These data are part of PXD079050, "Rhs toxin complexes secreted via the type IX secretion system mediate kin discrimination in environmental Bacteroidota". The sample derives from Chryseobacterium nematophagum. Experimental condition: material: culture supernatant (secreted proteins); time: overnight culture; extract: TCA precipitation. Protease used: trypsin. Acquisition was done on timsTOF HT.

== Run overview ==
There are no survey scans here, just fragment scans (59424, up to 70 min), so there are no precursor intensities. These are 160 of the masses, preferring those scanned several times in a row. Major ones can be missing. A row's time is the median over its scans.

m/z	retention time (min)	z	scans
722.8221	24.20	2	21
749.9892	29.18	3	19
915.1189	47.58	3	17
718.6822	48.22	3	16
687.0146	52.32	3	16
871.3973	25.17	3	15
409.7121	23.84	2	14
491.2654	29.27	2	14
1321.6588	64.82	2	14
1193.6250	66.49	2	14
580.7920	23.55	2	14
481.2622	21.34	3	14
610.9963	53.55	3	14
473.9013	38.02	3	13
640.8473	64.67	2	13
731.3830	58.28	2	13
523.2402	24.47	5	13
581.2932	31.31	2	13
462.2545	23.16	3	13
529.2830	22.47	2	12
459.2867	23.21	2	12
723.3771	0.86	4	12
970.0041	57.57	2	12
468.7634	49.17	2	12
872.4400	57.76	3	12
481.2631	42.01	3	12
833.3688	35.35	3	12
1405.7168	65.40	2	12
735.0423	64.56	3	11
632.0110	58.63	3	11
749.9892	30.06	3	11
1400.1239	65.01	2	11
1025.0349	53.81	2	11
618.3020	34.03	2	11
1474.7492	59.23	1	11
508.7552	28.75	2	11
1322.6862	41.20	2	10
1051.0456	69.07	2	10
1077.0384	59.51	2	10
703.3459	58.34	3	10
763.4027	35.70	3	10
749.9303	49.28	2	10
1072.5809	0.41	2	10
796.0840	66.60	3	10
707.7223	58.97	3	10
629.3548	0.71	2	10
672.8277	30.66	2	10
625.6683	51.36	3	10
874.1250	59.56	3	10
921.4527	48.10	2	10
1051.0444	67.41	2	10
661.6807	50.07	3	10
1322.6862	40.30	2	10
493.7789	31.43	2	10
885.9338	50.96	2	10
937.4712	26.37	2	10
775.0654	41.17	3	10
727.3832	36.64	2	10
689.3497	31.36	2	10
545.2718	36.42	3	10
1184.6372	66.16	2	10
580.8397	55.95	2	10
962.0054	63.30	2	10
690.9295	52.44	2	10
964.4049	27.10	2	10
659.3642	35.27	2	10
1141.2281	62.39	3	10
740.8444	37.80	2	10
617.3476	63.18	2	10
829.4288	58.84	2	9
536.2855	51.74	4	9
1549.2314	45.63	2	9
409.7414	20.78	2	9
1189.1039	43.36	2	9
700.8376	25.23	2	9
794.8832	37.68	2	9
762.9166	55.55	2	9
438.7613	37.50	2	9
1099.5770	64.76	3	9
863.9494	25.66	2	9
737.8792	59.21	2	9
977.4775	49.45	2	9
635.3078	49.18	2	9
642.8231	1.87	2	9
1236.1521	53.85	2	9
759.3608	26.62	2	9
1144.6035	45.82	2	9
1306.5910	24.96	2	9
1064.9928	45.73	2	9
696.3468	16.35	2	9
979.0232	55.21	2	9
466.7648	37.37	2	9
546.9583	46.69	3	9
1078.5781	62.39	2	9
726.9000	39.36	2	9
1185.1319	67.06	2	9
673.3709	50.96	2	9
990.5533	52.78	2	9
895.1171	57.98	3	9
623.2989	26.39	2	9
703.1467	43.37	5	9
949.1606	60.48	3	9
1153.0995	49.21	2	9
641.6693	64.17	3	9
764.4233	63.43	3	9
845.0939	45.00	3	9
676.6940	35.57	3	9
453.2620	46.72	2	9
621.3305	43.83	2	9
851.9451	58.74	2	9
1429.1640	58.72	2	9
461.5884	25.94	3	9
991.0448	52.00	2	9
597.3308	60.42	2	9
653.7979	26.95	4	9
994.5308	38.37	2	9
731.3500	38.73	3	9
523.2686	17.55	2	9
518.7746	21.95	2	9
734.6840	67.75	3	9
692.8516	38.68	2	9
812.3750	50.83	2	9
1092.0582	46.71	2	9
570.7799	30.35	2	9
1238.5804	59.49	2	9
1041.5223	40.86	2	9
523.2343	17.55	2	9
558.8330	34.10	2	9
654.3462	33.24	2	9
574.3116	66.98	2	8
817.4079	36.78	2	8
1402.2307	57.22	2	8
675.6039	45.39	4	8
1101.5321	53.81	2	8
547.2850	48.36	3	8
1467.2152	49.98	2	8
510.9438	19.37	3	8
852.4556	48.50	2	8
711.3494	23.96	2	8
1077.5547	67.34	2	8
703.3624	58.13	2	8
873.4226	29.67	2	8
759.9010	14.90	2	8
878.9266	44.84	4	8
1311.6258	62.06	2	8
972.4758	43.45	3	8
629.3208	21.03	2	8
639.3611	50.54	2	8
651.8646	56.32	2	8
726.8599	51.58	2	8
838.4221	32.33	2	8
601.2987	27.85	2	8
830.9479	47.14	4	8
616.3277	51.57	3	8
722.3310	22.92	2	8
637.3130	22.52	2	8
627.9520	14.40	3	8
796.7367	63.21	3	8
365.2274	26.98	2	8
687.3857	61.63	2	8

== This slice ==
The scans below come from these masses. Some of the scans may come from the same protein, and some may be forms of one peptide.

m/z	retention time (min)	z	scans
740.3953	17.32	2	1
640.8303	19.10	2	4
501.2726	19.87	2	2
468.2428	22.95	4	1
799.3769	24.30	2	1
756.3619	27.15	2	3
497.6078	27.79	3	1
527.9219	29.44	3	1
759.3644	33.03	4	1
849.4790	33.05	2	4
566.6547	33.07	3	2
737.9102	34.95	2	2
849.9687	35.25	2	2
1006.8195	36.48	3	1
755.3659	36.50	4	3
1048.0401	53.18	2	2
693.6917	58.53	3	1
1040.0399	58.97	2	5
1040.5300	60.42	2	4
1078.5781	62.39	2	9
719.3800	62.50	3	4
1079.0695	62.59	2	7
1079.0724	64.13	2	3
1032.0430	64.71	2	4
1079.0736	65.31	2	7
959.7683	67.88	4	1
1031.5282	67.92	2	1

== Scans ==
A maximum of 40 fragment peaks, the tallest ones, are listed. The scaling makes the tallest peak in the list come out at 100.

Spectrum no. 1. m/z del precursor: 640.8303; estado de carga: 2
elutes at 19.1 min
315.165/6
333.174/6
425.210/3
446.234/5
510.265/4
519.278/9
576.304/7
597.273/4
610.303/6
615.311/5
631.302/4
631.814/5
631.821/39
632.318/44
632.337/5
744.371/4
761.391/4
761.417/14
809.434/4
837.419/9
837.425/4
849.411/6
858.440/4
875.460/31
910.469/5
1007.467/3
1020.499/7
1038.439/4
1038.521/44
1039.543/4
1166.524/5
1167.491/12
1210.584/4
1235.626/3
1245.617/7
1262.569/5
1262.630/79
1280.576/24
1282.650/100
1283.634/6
Peak identities: 315.165 = y3-H2O, 333.174 = y3, 425.210 = b7^2, 519.278 = y5, 576.304 = y10^2, 615.311 = y6-H2O, 631.821 = p-H2O^2, 632.318 = p-NH3^2, 744.371 = b6-H2O, 761.417 = y7, 849.411 = b7, 858.440 = y8-NH3, 875.460 = y8, 1038.521 = y9
Candidates:
1) ELYNKNSVEGK	99%

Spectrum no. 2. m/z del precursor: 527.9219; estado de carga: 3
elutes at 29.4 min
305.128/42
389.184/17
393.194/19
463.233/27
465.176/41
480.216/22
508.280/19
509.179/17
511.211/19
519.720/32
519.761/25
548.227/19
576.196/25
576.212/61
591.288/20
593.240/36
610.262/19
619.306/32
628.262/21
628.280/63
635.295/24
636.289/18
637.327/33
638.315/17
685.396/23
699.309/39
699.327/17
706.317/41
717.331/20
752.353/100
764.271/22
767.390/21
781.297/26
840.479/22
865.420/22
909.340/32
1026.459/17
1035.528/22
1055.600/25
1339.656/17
Peak identities: 508.280 = y4, 610.262 = b10-H2O^2, 619.306 = y5-H2O, 628.280 = b5-H2O, 637.327 = y5, 699.309 = b6-H2O, 717.331 = b6, 752.353 = y6
Candidates:
1) EQMKEAIDEYTPK	90%

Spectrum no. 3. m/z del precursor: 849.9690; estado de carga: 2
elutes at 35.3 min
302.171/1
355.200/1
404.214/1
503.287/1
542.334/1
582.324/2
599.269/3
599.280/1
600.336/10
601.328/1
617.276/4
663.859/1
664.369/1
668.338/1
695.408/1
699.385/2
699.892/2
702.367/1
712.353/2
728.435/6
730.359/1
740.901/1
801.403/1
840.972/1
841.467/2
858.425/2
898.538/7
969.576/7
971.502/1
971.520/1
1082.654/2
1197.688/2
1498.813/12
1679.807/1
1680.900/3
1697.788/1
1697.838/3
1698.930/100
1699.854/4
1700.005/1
Peak identities: 302.171 = b3, 355.200 = b4-H2O, 404.214 = y3, 503.287 = y4, 582.324 = y5-H2O, 599.269 = b6-H2O, 600.336 = y5, 617.276 = b6, 663.859 = y12^2, 699.385 = y13^2, 699.892 = y13^2 isotope, 702.367 = a7, 712.353 = b7-H2O, 728.435 = y6, 730.359 = b7, 740.901 = y14-H2O^2, 801.403 = b8, 840.972 = p-H2O^2, 841.467 = p-NH3^2, 858.425 = b9, 898.538 = y8, 969.576 = y9, 971.502 = b10, 1082.654 = y10, 1197.688 = y11, 1498.813 = y14, 1698.930 = p
Candidates:
1) SLTAEN[Deamidated]IAGIKPVEQK	99%

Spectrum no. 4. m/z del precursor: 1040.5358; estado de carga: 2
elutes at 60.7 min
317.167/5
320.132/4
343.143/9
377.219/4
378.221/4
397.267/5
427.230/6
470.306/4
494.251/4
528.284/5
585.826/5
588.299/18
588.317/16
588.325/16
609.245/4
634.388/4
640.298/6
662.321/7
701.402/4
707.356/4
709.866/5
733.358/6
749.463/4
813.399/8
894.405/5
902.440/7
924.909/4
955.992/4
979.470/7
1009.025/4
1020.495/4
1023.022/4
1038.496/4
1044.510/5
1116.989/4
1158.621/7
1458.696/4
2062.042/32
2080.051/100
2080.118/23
Peak identities: 377.219 = y3, 427.230 = b4, 528.284 = b5, 588.317 = y5, 701.402 = y6
Candidates:
1) QGLQTFTM[Oxidation]INDLIPNMVK selected as M+1	65%
2) QGLQTFTM[Oxidation]IN[Deamidated]DLIPNMVK	10%
The 1 Da shift has two readings: isotope or deamidation.

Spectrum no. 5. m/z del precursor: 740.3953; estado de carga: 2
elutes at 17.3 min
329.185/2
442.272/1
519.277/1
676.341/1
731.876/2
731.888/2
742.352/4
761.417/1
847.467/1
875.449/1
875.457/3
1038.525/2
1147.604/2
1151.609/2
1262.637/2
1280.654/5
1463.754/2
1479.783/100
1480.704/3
Against scan 1, this peptide measures about 199.13 Da heavier. The peaks in common include scan 1's y5, y7, y8 and y9.
Peak identities: 329.185 = b3, 442.272 = b4, 519.277 = y5, 731.876 = p-NH3^2, 761.417 = y7, 847.467 = b7, 875.457 = y8, 1038.525 = y9, 1147.604 = b10, 1151.609 = y10, 1262.637 = y11-H2O, 1280.654 = y11, 1479.783 = p
Candidates:
1) AKELYNKNSVEGK	99%

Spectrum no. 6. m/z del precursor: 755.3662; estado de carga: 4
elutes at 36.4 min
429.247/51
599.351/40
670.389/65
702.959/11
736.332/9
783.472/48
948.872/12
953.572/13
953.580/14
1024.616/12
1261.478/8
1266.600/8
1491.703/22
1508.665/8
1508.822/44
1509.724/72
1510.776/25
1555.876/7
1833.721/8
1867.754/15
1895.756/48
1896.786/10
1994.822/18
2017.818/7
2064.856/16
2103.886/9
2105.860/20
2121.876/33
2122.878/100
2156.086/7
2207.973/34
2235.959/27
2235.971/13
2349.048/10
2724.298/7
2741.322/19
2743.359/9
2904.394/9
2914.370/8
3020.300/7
Peak identities: 429.247 = y4, 599.351 = y6, 670.389 = y7, 783.472 = y8, 953.580 = y10, 1024.616 = y11, 1261.478 = b11, 1509.724 = p^2, 1555.876 = y16, 1867.754 = a17, 1895.756 = b17, 1994.822 = b18, 2105.860 = b20-NH3, 2122.878 = b20, 2156.086 = y22, 2207.973 = a21, 2235.959 = b21, 2349.048 = b22, 2724.298 = y27-NH3, 2741.322 = y27, 2904.394 = y28
Candidates:
1) NYGNNHYEGPDAMHGTHVAGIIAGLPQGK	90%

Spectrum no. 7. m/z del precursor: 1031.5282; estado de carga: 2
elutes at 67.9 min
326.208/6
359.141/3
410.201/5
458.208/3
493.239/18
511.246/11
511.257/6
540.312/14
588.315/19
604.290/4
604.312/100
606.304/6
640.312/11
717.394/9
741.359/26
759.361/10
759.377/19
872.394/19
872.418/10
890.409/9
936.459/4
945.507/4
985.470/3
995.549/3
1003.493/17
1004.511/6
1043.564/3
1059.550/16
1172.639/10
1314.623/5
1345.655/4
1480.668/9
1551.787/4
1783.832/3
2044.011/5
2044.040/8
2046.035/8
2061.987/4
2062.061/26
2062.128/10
Peak identities: 359.141 = internal PNM[Oxidation], 410.201 = b4, 458.208 = internal PNM[Oxidation]V, 493.239 = b5-H2O, 511.246 = b5, 540.312 = y5-CH4SO, 604.312 = y5, 640.312 = b6-H2O, 717.394 = y6, 741.359 = b7-H2O, 759.361 = b7, 872.394 = b8-H2O, 890.409 = b8, 945.507 = y8, 985.470 = b9-H2O, 995.549 = y9-CH4SO, 1003.493 = b9, 1059.550 = y9, 1172.639 = y10, 1345.655 = b12, 1551.787 = y13
Candidates:
1) [Gln->pyro-Glu]-QGLQTFTMINDLIPNM[Oxidation]VK	90%

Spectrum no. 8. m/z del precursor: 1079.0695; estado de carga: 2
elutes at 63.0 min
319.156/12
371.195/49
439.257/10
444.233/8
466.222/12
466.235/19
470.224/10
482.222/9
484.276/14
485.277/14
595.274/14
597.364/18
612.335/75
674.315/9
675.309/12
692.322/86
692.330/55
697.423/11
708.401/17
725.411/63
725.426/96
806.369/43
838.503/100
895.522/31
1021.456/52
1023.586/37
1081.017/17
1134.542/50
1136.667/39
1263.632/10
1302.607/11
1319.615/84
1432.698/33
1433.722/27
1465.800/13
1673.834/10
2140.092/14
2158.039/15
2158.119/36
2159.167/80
Peak identities: 319.156 = y3, 371.195 = b4, 466.235 = y4, 484.276 = b5, 595.274 = y5, 612.335 = b6, 674.315 = y6-H2O, 675.309 = y6-NH3, 692.322 = y6, 697.423 = a7, 708.401 = b7-NH3, 725.426 = b7, 806.369 = y7, 838.503 = b8, 895.522 = b9, 1021.456 = y9, 1023.586 = b10, 1134.542 = y10, 1136.667 = b11, 1302.607 = y12-NH3, 1319.615 = y12, 1432.698 = y13, 1465.800 = b14, 1673.834 = y15
Candidates:
1) DAIALQILGQISQNPEFN[Deamidated]GK	95%

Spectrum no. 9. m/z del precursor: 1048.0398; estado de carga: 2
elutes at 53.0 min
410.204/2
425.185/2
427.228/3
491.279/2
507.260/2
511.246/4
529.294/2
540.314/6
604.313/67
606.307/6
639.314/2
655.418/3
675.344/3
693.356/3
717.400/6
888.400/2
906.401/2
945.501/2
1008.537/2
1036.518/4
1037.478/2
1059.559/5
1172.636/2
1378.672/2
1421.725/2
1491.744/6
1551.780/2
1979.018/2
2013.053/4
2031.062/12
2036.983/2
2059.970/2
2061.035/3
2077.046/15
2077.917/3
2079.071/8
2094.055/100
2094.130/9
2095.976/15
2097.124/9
Against scan 7, this peptide measures about 33.02 Da heavier. Recurring here: that scan's y5, y6, y8, y9 and y10. Moved by the same mass: scan 7's b9 to 1036.518, b12 to 1378.672.
Peak identities: 410.204 = b4-NH3, 427.228 = b4, 507.260 = y4, 511.246 = b5-NH3, 540.314 = y5-CH4SO, 604.313 = y5, 675.344 = b6, 717.400 = y6, 906.401 = b8-NH3, 945.501 = y8, 1036.518 = b9, 1059.559 = y9, 1172.636 = y10, 1378.672 = b12, 1491.744 = b13
Candidates:
1) QGLQTFTM[Oxidation]INDLIPNM[Oxidation]VK	90%

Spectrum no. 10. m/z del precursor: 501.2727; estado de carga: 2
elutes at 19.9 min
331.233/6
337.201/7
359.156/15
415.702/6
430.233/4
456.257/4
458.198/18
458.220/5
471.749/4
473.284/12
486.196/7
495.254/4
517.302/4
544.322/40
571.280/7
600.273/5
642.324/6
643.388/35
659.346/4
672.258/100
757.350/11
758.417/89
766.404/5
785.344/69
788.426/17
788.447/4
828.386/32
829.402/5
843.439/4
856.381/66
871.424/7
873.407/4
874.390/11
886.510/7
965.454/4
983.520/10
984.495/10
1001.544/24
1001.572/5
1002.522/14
Peak identities: 359.156 = b3, 430.233 = a4, 456.257 = y4-NH3, 458.220 = b4, 473.284 = y4, 544.322 = y5, 643.388 = y6, 758.417 = y7, 886.510 = y8, 1001.544 = p
Candidates:
1) DKDVANAIR	99%

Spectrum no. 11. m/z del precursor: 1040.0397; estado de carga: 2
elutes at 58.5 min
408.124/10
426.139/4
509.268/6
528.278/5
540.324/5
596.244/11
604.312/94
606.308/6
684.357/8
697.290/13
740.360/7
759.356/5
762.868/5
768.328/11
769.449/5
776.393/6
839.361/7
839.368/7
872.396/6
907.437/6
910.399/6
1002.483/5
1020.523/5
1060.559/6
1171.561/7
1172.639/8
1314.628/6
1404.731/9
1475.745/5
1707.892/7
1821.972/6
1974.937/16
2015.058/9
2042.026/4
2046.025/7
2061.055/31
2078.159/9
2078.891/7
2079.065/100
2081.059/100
Relative to scan 9, the neutral mass is about 16.00 Da lighter. Recurring here: scan 9's y5 and y10. Moved by the same mass: that scan's b9 to 1020.523, b13 to 1475.745.
Peak identities: 528.278 = b5, 604.312 = y5, 776.393 = b7, 907.437 = b8, 1020.523 = b9, 1172.639 = y10, 1404.731 = y12, 1475.745 = b13, 2079.065 = p
Candidates:
1) QGLQTFTMINDLIPNM[Oxidation]VK	90%

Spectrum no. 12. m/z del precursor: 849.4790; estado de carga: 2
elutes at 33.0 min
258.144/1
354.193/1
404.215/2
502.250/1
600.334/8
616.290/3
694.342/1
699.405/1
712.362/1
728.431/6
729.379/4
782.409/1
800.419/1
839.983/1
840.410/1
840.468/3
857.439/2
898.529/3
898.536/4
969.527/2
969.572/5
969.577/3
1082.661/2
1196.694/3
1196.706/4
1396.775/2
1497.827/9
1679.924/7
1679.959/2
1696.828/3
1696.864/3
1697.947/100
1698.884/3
Against scan 3, the neutral mass is about 0.98 Da lighter. Recurring here: that scan's y3, y5, y6, y8, y9 and y10. Moved by the same mass: that scan's b6 to 616.290, b7 to 729.379, b8 to 800.419, b9 to 857.439, y11 to 1196.694.
Peak identities: 258.144 = y2-NH3, 404.215 = y3, 502.250 = b5, 600.334 = y5, 616.290 = b6, 728.431 = y6, 729.379 = b7, 782.409 = b8-H2O, 800.419 = b8, 840.410 = b9-NH3, 840.468 = p-H2O^2, 857.439 = b9, 898.536 = y8, 969.572 = y9, 1082.661 = y10, 1196.694 = y11, 1396.775 = y13, 1497.827 = y14, 1697.947 = p
Candidates:
1) SLTAENIAGIKPVEQK	99%

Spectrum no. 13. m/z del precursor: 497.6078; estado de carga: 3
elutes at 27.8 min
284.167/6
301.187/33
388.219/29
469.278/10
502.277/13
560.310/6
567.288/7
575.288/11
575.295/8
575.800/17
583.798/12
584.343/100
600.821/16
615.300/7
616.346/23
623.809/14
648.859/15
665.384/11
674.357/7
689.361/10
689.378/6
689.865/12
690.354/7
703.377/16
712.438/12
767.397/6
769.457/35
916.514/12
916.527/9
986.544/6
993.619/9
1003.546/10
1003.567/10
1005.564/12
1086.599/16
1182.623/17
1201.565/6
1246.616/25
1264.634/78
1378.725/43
Peak identities: 301.187 = y3, 388.219 = y4, 469.278 = y5-H2O, 502.277 = y10^2, 567.288 = y11-NH3^2, 575.288 = b5, 575.800 = y11^2, 584.343 = y6, 623.809 = y12-H2O^2, 689.361 = y13^2, 689.865 = y13^2 isotope, 712.438 = y7, 769.457 = y8, 916.527 = y9, 986.544 = y10-NH3, 1003.567 = y10, 1086.599 = y11-CH4SO, 1246.616 = y12-H2O, 1264.634 = y12
Candidates:
1) ILNM[Oxidation]SFGKPVSPGK	99%

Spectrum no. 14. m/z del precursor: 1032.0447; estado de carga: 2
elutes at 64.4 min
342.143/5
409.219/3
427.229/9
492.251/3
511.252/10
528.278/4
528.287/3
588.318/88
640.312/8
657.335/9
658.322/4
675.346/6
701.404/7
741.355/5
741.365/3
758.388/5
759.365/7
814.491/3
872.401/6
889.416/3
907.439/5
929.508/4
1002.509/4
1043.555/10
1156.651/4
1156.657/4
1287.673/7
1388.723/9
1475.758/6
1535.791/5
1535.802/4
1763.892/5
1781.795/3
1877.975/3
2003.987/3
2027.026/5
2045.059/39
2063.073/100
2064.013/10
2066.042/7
Relative to scan 11, this peptide measures about 15.99 Da lighter. Recurring here: scan 11's b5, b8 and b13. Moved by the same mass: that scan's y5 to 588.318, y10 to 1156.651, y12 to 1388.723.
Peak identities: 409.219 = b4-H2O, 427.229 = b4, 511.252 = b5-NH3, 528.278 = b5, 588.318 = y5, 657.335 = b6-H2O, 658.322 = b6-NH3, 675.346 = b6, 701.404 = y6, 758.388 = b7-H2O, 759.365 = b7-NH3, 814.491 = y7, 889.416 = b8-H2O, 907.439 = b8, 929.508 = y8, 1002.509 = b9-H2O, 1043.555 = y9, 1156.651 = y10, 1287.673 = y11, 1388.723 = y12, 1475.758 = b13, 1535.791 = y13, 1877.975 = y16, 2063.073 = p
Candidates:
1) QGLQTFTMINDLIPNMVK	99%

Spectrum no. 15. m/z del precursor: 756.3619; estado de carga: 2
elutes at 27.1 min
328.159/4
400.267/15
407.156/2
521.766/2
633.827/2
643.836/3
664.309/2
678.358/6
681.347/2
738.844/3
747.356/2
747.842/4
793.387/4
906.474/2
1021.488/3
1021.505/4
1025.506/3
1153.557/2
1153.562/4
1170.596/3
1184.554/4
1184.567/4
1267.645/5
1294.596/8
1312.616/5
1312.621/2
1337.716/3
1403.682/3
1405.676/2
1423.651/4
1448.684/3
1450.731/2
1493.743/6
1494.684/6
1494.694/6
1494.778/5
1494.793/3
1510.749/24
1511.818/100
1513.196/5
Peak identities: 328.159 = b3, 400.267 = y3, 407.156 = internal QYD, 678.358 = y5, 747.356 = p-H2O^2, 747.842 = p-NH3^2, 793.387 = y6, 906.474 = y7, 1021.488 = y8, 1184.554 = y9, 1294.596 = y10-H2O, 1312.616 = y10, 1423.651 = y11-NH3
Candidates:
1) AQQYDLDYDPRK	99%

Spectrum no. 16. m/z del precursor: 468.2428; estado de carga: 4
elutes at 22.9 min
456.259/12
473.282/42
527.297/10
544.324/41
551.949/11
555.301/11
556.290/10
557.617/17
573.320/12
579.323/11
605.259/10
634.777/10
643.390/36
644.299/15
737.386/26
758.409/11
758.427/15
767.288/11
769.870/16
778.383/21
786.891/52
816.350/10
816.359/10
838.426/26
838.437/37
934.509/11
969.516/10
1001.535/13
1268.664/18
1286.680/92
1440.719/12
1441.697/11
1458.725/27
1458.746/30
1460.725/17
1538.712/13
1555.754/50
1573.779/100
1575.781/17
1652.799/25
Compared with scan 10, this peptide measures about 868.41 Da heavier. Recurring here: that scan's y4, y5, y6 and y7.
Peak identities: 456.259 = y4-NH3, 473.282 = y4, 527.297 = y5-NH3, 544.324 = y5, 579.323 = y10^2, 643.390 = y6, 758.409 = y7, 778.383 = y14-NH3^2, 786.891 = y14^2, 1001.535 = y9, 1268.664 = y11-H2O, 1286.680 = y11, 1440.719 = y13-H2O, 1441.697 = y13-NH3, 1458.725 = y13, 1555.754 = y14-NH3, 1652.799 = y15-NH3
Candidates:
1) TVPNGDERDKDVANAIR	99%

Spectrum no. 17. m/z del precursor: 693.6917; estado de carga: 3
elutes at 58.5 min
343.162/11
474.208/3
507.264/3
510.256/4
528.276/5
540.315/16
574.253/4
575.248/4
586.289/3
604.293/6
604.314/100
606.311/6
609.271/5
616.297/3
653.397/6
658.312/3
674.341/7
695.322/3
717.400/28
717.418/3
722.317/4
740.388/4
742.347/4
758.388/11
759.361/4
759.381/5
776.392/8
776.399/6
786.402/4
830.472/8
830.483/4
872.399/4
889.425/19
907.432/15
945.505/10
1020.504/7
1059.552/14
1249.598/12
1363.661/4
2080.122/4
Same neutral mass as scan 11, at another charge and at about the same time. Shared peaks include that scan's b5, b7, b8, b9 and y5.
Peak identities: 343.162 = internal IND, 507.264 = y4, 528.276 = b5, 540.315 = y5-CH4SO, 604.314 = y5, 653.397 = y6-CH4SO, 658.312 = b6-NH3, 717.400 = y6, 758.388 = b7-H2O, 759.361 = b7-NH3, 776.392 = b7, 776.399 = y13^2, 830.483 = y7, 889.425 = b8-H2O, 907.432 = b8, 945.505 = y8, 1020.504 = b9, 1059.552 = y9, 1249.598 = b11
Candidates:
1) QGLQTFTMINDLIPNM[Oxidation]VK	99%

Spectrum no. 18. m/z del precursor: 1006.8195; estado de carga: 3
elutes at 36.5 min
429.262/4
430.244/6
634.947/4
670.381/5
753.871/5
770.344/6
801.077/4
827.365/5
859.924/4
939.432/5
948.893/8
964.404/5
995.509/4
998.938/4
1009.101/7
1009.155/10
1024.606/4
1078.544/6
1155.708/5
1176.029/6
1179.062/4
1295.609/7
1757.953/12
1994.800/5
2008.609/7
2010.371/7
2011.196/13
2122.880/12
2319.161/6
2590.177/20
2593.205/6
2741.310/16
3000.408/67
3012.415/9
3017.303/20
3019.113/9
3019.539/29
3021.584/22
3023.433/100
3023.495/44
The same neutral mass as scan 6, at another charge and at about the same time. Shared peaks include scan 6's b18, b20, y7, y11 and y27.
Peak identities: 670.381 = y7, 1024.606 = y11, 1078.544 = y22^2, 1295.609 = b25^2, 1757.953 = y18, 1994.800 = b18, 2122.880 = b20, 2319.161 = y23, 2590.177 = b25, 2741.310 = y27
Candidates:
1) NYGNNHYEGPDAMHGTHVAGIIAGLPQGK	90%

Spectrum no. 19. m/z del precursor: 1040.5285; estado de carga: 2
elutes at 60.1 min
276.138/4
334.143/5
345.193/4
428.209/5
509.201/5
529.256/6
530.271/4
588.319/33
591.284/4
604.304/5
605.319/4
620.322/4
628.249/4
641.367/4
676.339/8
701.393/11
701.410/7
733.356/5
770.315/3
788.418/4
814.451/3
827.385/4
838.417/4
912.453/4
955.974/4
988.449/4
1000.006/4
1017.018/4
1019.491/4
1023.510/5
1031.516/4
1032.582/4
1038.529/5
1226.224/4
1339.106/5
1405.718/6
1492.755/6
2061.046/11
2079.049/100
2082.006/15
Peak identities: 428.209 = b4, 529.256 = b5, 588.319 = y5, 676.339 = b6, 701.410 = y6, 1019.491 = b9-H2O, 1031.516 = p-H2O^2, 1492.755 = b13
Candidates:
1) QGLQ[Deamidated]TFTM[Oxidation]INDLIPNMVK	40%
2) Q[Deamidated]GLQTFTM[Oxidation]INDLIPNMVK	20%
The site of the modification is ambiguous.

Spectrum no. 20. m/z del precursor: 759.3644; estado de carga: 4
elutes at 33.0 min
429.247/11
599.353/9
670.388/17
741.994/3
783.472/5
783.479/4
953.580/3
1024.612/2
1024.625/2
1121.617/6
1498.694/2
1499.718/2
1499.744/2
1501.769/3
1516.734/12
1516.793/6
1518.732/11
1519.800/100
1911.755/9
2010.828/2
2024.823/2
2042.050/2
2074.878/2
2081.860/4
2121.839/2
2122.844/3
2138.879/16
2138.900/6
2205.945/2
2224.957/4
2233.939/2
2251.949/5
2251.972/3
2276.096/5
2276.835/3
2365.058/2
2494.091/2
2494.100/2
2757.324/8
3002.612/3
Compared with scan 18, the neutral mass is about 15.99 Da heavier. Recurring here: that scan's y7 and y11. Moved by the same mass: that scan's b18 to 2010.828, b20 to 2138.879, y27 to 2757.324.
Peak identities: 429.247 = y4, 599.353 = y6, 670.388 = y7, 783.472 = y8, 953.580 = y10, 1024.612 = y11, 1911.755 = b17, 2010.828 = b18, 2074.878 = b20-CH4SO, 2081.860 = b19, 2121.839 = b20-NH3, 2122.844 = b20-NH3 isotope, 2138.879 = b20, 2233.939 = b21-H2O, 2251.949 = b21, 2365.058 = b22, 2757.324 = y27
Candidates:
1) NYGNNHYEGPDAM[Oxidation]HGTHVAGIIAGLPQGK	90%

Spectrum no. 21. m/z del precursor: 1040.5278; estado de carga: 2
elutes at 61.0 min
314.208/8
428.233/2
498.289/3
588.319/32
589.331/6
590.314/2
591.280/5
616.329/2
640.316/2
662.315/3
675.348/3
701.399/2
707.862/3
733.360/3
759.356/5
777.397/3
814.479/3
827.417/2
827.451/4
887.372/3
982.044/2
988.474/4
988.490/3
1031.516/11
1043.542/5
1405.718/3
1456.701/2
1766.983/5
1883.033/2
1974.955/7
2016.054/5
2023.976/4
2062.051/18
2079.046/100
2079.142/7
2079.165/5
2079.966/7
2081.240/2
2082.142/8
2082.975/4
Compared with scan 14, the neutral mass is about 16.97 Da heavier. Recurring here: that scan's b6, y5, y6 and y7. Moved by the same mass: that scan's y12 to 1405.718.
Peak identities: 588.319 = y5, 675.348 = b6, 701.399 = y6, 759.356 = b7-NH3, 814.479 = y7, 827.417 = y14^2, 1031.516 = p-H2O^2, 1405.718 = y12
Candidates:
1) QGLQTFTM[Oxidation]IN[Deamidated]DLIPNMVK	60%

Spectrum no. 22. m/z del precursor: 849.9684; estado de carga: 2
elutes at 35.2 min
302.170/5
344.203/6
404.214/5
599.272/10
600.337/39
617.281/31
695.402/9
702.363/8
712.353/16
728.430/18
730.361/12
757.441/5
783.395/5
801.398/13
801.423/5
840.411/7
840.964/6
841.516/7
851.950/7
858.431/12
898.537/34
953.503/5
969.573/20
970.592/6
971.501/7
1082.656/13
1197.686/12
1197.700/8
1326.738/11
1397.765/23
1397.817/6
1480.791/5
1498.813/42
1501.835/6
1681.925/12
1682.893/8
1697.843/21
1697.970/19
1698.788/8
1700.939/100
Same precursor as scan 3 and at about the same time. The peaks in common include scan 3's y3, y5, y6, y8, y9, y10, y11 and y14.
Peak identities: 302.170 = b3, 404.214 = y3, 599.272 = b6-H2O, 600.337 = y5, 617.281 = b6, 702.363 = a7, 712.353 = b7-H2O, 728.430 = y6, 730.361 = b7, 783.395 = b8-H2O, 801.398 = b8, 840.411 = b9-H2O, 840.964 = p-H2O^2, 841.516 = y7, 858.431 = b9, 898.537 = y8, 953.503 = b10-H2O, 969.573 = y9, 971.501 = b10, 1082.656 = y10, 1197.686 = y11, 1326.738 = y12, 1397.765 = y13, 1480.791 = y14-H2O, 1498.813 = y14
Candidates:
1) SLTAEN[Deamidated]IAGIKPVEQK	99%

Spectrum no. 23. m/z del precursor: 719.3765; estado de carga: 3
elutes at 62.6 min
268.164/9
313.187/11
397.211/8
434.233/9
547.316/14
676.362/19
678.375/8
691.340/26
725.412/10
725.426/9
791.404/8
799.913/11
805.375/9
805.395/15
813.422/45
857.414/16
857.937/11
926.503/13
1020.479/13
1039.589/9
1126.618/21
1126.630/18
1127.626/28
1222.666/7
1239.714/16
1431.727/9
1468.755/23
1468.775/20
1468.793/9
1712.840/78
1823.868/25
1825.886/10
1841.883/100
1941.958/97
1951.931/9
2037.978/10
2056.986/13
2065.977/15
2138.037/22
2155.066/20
Peak identities: 691.340 = y6, 725.412 = b7, 805.375 = y7, 1020.479 = y9, 1431.727 = y13
Candidates:
1) DAIALQILGQISQNPEFNGK	60%

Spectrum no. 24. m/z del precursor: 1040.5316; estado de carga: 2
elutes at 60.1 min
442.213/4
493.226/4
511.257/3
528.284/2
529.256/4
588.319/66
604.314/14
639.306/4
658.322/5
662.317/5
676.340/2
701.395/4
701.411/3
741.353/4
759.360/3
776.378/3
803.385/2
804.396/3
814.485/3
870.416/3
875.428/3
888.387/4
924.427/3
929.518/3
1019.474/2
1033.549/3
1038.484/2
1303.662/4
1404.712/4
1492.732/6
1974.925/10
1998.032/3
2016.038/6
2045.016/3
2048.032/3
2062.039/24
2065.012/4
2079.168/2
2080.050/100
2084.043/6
Peak identities: 442.213 = internal PNMV, 511.257 = b5-H2O, 529.256 = b5, 588.319 = y5, 658.322 = b6-H2O, 676.340 = b6, 701.395 = y6, 759.360 = b7-H2O, 814.485 = y7, 924.427 = b8, 929.518 = y8, 1019.474 = b9-H2O, 1303.662 = y11, 1404.712 = y12, 1492.732 = b13, 2080.050 = p
Candidates:
1) Q[Deamidated]GLQTFTM[Oxidation]INDLIPNMVK	45%
2) QGLQ[Deamidated]TFTM[Oxidation]INDLIPNMVK	40%
The site of the modification is ambiguous.

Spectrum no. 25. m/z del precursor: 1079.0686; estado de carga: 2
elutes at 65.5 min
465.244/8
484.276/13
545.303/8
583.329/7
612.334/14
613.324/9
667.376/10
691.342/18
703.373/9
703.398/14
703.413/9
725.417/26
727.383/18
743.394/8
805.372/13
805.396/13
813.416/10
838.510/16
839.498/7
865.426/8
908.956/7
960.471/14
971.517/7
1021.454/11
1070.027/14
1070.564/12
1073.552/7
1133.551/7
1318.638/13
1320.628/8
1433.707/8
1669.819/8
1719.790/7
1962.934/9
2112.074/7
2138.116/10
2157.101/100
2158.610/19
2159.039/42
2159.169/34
Peak identities: 465.244 = y4, 484.276 = b5, 612.334 = b6, 691.342 = y6, 725.417 = b7, 838.510 = b8, 1133.551 = y10, 1318.638 = y12
Candidates:
1) DAIALQILGQISQNPEFNGK selected as M+1	85%

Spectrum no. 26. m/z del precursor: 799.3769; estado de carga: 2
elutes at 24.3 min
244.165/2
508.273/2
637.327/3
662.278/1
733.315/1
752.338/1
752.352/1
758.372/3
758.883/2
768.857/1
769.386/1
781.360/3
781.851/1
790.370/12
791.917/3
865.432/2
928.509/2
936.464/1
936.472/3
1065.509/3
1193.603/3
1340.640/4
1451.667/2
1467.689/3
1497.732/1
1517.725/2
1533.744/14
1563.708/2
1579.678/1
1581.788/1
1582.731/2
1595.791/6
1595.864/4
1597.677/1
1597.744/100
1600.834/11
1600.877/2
Against scan 2, this peptide measures about 16.00 Da heavier. Shared peaks include scan 2's y4, y5 and y6. Shifted by that mass: scan 2's b6 to 733.315.
Peak identities: 244.165 = y2, 508.273 = y4, 637.327 = y5, 662.278 = b5, 733.315 = b6, 752.352 = y6, 790.370 = p-H2O^2, 865.432 = y7, 936.464 = y8, 1065.509 = y9, 1193.603 = y10, 1340.640 = y11, 1451.667 = y12-NH3, 1597.744 = p
Candidates:
1) EQM[Oxidation]KEAIDEYTPK	99%

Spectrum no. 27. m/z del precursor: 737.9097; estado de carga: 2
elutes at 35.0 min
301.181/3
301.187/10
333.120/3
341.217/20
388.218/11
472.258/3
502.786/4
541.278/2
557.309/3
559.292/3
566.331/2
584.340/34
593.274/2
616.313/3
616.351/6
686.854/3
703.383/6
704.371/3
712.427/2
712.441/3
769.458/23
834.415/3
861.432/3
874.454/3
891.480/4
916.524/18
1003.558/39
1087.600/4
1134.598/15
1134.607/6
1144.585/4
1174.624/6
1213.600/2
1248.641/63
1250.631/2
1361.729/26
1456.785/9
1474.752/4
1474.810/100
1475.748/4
Compared with scan 13, this peptide measures about 16.00 Da lighter. The peaks in common include that scan's y3, y4, y6, y7, y8, y9 and y10. Moved by the same mass: that scan's b5 to 559.292, y12 to 1248.641.
Peak identities: 301.187 = y3, 341.217 = b3, 388.218 = y4, 472.258 = b4, 541.278 = b5-H2O, 559.292 = b5, 566.331 = y6-H2O, 584.340 = y6, 616.313 = y12-NH3^2, 712.441 = y7, 769.458 = y8, 874.454 = b8-NH3, 891.480 = b8, 916.524 = y9, 1003.558 = y10, 1087.600 = b10, 1134.598 = y11, 1174.624 = b11, 1248.641 = y12, 1361.729 = y13, 1474.810 = p
Candidates:
1) ILNMSFGKPVSPGK	99%

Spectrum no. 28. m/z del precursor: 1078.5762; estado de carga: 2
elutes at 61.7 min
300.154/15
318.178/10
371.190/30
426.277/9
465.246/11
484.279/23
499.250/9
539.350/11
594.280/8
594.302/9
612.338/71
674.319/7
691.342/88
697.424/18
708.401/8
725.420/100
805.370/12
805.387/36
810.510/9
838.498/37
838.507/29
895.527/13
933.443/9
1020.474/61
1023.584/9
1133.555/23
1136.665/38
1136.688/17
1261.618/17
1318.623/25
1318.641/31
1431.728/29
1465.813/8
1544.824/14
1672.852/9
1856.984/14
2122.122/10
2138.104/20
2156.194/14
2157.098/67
Relative to scan 8, the neutral mass is about 0.99 Da lighter. The peaks in common include that scan's b5, b6, b7, b8, b9, b10, b11 and b14. Shifted by that mass: that scan's y3 to 318.178, y4 to 465.246, y5 to 594.280, y6 to 691.342, y7 to 805.387.
Peak identities: 300.154 = b3, 318.178 = y3, 371.190 = b4, 465.246 = y4, 484.279 = b5, 594.280 = y5, 612.338 = b6, 674.319 = y6-NH3, 691.342 = y6, 697.424 = a7, 708.401 = b7-NH3, 725.420 = b7, 805.387 = y7, 810.510 = a8, 838.507 = b8, 895.527 = b9, 933.443 = y8, 1020.474 = y9, 1023.584 = b10, 1133.555 = y10, 1136.665 = b11, 1261.618 = y11, 1318.641 = y12, 1431.728 = y13, 1465.813 = b14, 1544.824 = y14, 1672.852 = y15, 1856.984 = y17
Candidates:
1) DAIALQILGQISQNPEFNGK	99%

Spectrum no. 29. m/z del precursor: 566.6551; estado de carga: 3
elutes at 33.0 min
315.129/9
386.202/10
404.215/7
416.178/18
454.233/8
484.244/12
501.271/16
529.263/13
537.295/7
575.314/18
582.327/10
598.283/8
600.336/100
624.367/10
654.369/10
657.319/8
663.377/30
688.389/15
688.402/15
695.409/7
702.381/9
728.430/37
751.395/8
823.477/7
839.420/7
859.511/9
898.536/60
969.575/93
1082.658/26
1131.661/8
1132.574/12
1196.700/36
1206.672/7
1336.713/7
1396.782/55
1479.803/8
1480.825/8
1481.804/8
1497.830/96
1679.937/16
The same neutral mass as scan 12, in a different charge state and at about the same time. The peaks in common include that scan's y5, y6, y8, y9, y10, y11, y13 and y14.
Peak identities: 315.129 = internal AEN, 386.202 = y3-H2O, 404.215 = y3, 416.178 = internal TAEN, 454.233 = internal PVEQ, 484.244 = b5-H2O, 582.327 = y5-H2O, 598.283 = b6-H2O, 600.336 = y5, 654.369 = y12-H2O^2, 663.377 = y12^2, 728.430 = y6, 839.420 = b9-H2O, 898.536 = y8, 969.575 = y9, 1082.658 = y10, 1196.700 = y11, 1396.782 = y13, 1497.830 = y14
Candidates:
1) SLTAENIAGIKPVEQK	99%

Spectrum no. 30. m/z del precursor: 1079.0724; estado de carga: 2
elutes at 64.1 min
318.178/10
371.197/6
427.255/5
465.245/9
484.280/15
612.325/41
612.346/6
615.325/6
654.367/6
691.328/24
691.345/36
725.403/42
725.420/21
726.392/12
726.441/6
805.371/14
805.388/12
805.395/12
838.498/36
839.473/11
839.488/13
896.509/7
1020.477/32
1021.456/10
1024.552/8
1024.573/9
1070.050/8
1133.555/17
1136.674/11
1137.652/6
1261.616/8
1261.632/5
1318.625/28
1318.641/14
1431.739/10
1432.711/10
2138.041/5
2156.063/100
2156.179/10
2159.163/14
Peak identities: 318.178 = y3, 371.197 = b4, 427.255 = internal IALQ[Deamidated], 465.245 = y4, 484.280 = b5, 691.345 = y6, 726.392 = b7, 805.388 = y7, 839.488 = b8, 896.509 = b9, 1020.477 = y9, 1024.573 = b10, 1070.050 = p-H2O^2, 1133.555 = y10, 1137.652 = b11, 1261.616 = y11, 1318.641 = y12, 1431.739 = y13
Candidates:
1) DAIALQ[Deamidated]ILGQISQNPEFNGK	20%
2) DAIALQILGQISQNPEFNGK selected as M+1	15%
The 1 Da shift has two readings: isotope or deamidation.

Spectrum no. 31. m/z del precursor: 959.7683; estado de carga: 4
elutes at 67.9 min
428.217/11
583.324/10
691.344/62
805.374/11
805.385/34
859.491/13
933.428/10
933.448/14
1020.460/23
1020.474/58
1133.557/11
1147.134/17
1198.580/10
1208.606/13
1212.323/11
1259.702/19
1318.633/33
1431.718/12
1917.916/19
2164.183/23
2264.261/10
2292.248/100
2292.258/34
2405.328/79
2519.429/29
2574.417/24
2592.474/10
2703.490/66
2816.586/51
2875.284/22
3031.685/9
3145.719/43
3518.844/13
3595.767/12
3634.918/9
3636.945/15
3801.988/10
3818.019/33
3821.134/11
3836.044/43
Peak identities: 428.217 = internal AENI, 691.344 = y6, 805.385 = y7, 933.448 = y8, 1020.474 = y9, 1133.557 = y10, 1259.702 = b24^2, 1318.633 = y12, 1431.718 = y13, 2164.183 = b21, 2264.261 = a22, 2292.248 = b22, 2405.328 = b23, 2703.490 = b26, 2816.586 = b27, 3031.685 = b29, 3145.719 = b30, 3518.844 = b33, 3836.044 = p
Candidates:
1) SLTAENIAGIKPVEQ[Deamidated]KDAIALQILGQISQNPEFNGK	35%
2) SLTAEN[Deamidated]IAGIKPVEQKDAIALQILGQISQNPEFNGK	30%
3) SLTAENIAGIKPVEQKDAIALQ[Deamidated]ILGQISQNPEFNGK	10%
The site of the modification is ambiguous.

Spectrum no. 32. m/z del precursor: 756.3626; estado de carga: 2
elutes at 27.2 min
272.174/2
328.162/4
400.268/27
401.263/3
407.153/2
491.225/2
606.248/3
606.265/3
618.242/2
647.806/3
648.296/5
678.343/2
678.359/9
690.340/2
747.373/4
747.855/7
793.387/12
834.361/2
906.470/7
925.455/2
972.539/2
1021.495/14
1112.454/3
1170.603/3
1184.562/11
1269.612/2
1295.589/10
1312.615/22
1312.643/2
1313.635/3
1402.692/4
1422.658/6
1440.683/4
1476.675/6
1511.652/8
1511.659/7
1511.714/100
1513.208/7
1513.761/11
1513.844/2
The same precursor as scan 15 and at about the same time. Recurring here: that scan's b3, y3, y5, y6, y7, y8, y9 and y10.
Peak identities: 328.162 = b3, 400.268 = y3, 491.225 = b4, 606.248 = b5, 647.806 = y10-H2O^2, 648.296 = y10-NH3^2, 678.359 = y5, 747.855 = p-NH3^2, 793.387 = y6, 834.361 = b7, 906.470 = y7, 1021.495 = y8, 1112.454 = b9, 1184.562 = y9, 1295.589 = y10-NH3, 1312.615 = y10, 1422.658 = y11-H2O, 1440.683 = y11, 1511.714 = p
Candidates:
1) AQQYDLDYDPRK	99%

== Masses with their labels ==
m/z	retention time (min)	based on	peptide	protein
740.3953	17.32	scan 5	AKELYNKNSVEGK	Peptidase S8 (A0A3M7L7S0)
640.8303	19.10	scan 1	ELYNKNSVEGK	Peptidase S8 (A0A3M7L7S0)
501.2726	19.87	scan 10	DKDVANAIR	Peptidase S8 (A0A3M7L7S0)
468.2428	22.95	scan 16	TVPNGDERDKDVANAIR	Peptidase S8 (A0A3M7L7S0)
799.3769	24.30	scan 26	EQM[Oxidation]KEAIDEYTPK	Peptidase S8 (A0A3M7L7S0)
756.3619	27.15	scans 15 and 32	AQQYDLDYDPRK	Peptidase S8 (A0A3M7L7S0)
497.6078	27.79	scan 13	ILNM[Oxidation]SFGKPVSPGK	Peptidase S8 (A0A3M7L7S0)
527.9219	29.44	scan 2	EQMKEAIDEYTPK	Peptidase S8 (A0A3M7L7S0)
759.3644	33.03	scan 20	NYGNNHYEGPDAM[Oxidation]HGTHVAGIIAGLPQGK	Peptidase S8 (A0A3M7L7S0)
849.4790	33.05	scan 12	SLTAENIAGIKPVEQK	Peptidase S8 (A0A3M7L7S0)
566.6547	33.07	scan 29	SLTAENIAGIKPVEQK	Peptidase S8 (A0A3M7L7S0)
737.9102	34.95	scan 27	ILNMSFGKPVSPGK	Peptidase S8 (A0A3M7L7S0)
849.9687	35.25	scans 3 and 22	SLTAEN[Deamidated]IAGIKPVEQK	Peptidase S8 (A0A3M7L7S0)
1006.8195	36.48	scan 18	NYGNNHYEGPDAMHGTHVAGIIAGLPQGK	Peptidase S8 (A0A3M7L7S0)
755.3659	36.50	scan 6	NYGNNHYEGPDAMHGTHVAGIIAGLPQGK	Peptidase S8 (A0A3M7L7S0)
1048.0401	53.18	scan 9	QGLQTFTM[Oxidation]INDLIPNM[Oxidation]VK	Peptidase S8 (A0A3M7L7S0)
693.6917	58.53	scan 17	QGLQTFTMINDLIPNM[Oxidation]VK	Peptidase S8 (A0A3M7L7S0)
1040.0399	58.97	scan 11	QGLQTFTMINDLIPNM[Oxidation]VK	Peptidase S8 (A0A3M7L7S0)
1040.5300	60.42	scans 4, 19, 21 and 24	QGLQTFTM[Oxidation]INDLIPNMVK selected as M+1 (uncertain)	Peptidase S8 (A0A3M7L7S0), if the peptide is right
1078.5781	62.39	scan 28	DAIALQILGQISQNPEFNGK	Peptidase S8 (A0A3M7L7S0)
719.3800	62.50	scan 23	DAIALQILGQISQNPEFNGK (uncertain)	Peptidase S8 (A0A3M7L7S0), if the peptide is right
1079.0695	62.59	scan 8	DAIALQILGQISQNPEFN[Deamidated]GK	Peptidase S8 (A0A3M7L7S0)
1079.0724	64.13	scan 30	DAIALQ[Deamidated]ILGQISQNPEFNGK (only a guess)	Peptidase S8 (A0A3M7L7S0), if the peptide is right
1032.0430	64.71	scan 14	QGLQTFTMINDLIPNMVK	Peptidase S8 (A0A3M7L7S0)
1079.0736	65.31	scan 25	DAIALQILGQISQNPEFNGK selected as M+1	Peptidase S8 (A0A3M7L7S0)
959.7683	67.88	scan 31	SLTAENIAGIKPVEQ[Deamidated]KDAIALQILGQISQNPEFNGK (only a guess)	Peptidase S8 (A0A3M7L7S0), if the peptide is right
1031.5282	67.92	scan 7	[Gln->pyro-Glu]-QGLQTFTMINDLIPNM[Oxidation]VK	Peptidase S8 (A0A3M7L7S0)

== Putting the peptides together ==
- Scans 1, 2, 3, 5, 6, 7, 8, 9, 10, 11, 12, 13, 14, 15, 16, 17, 18, 20, 22, 24, 25, 26, 27, 28, 29 and 32: 11 peptides of Peptidase S8 (D1632_14605, A0A3M7L7S0). These scans cover residues 167-197, 203-238, 249-273, 287-315, 333-349 and 358-371 of its 556 residues. Scans 4, 19, 21, 23, 30 and 31 may belong here too.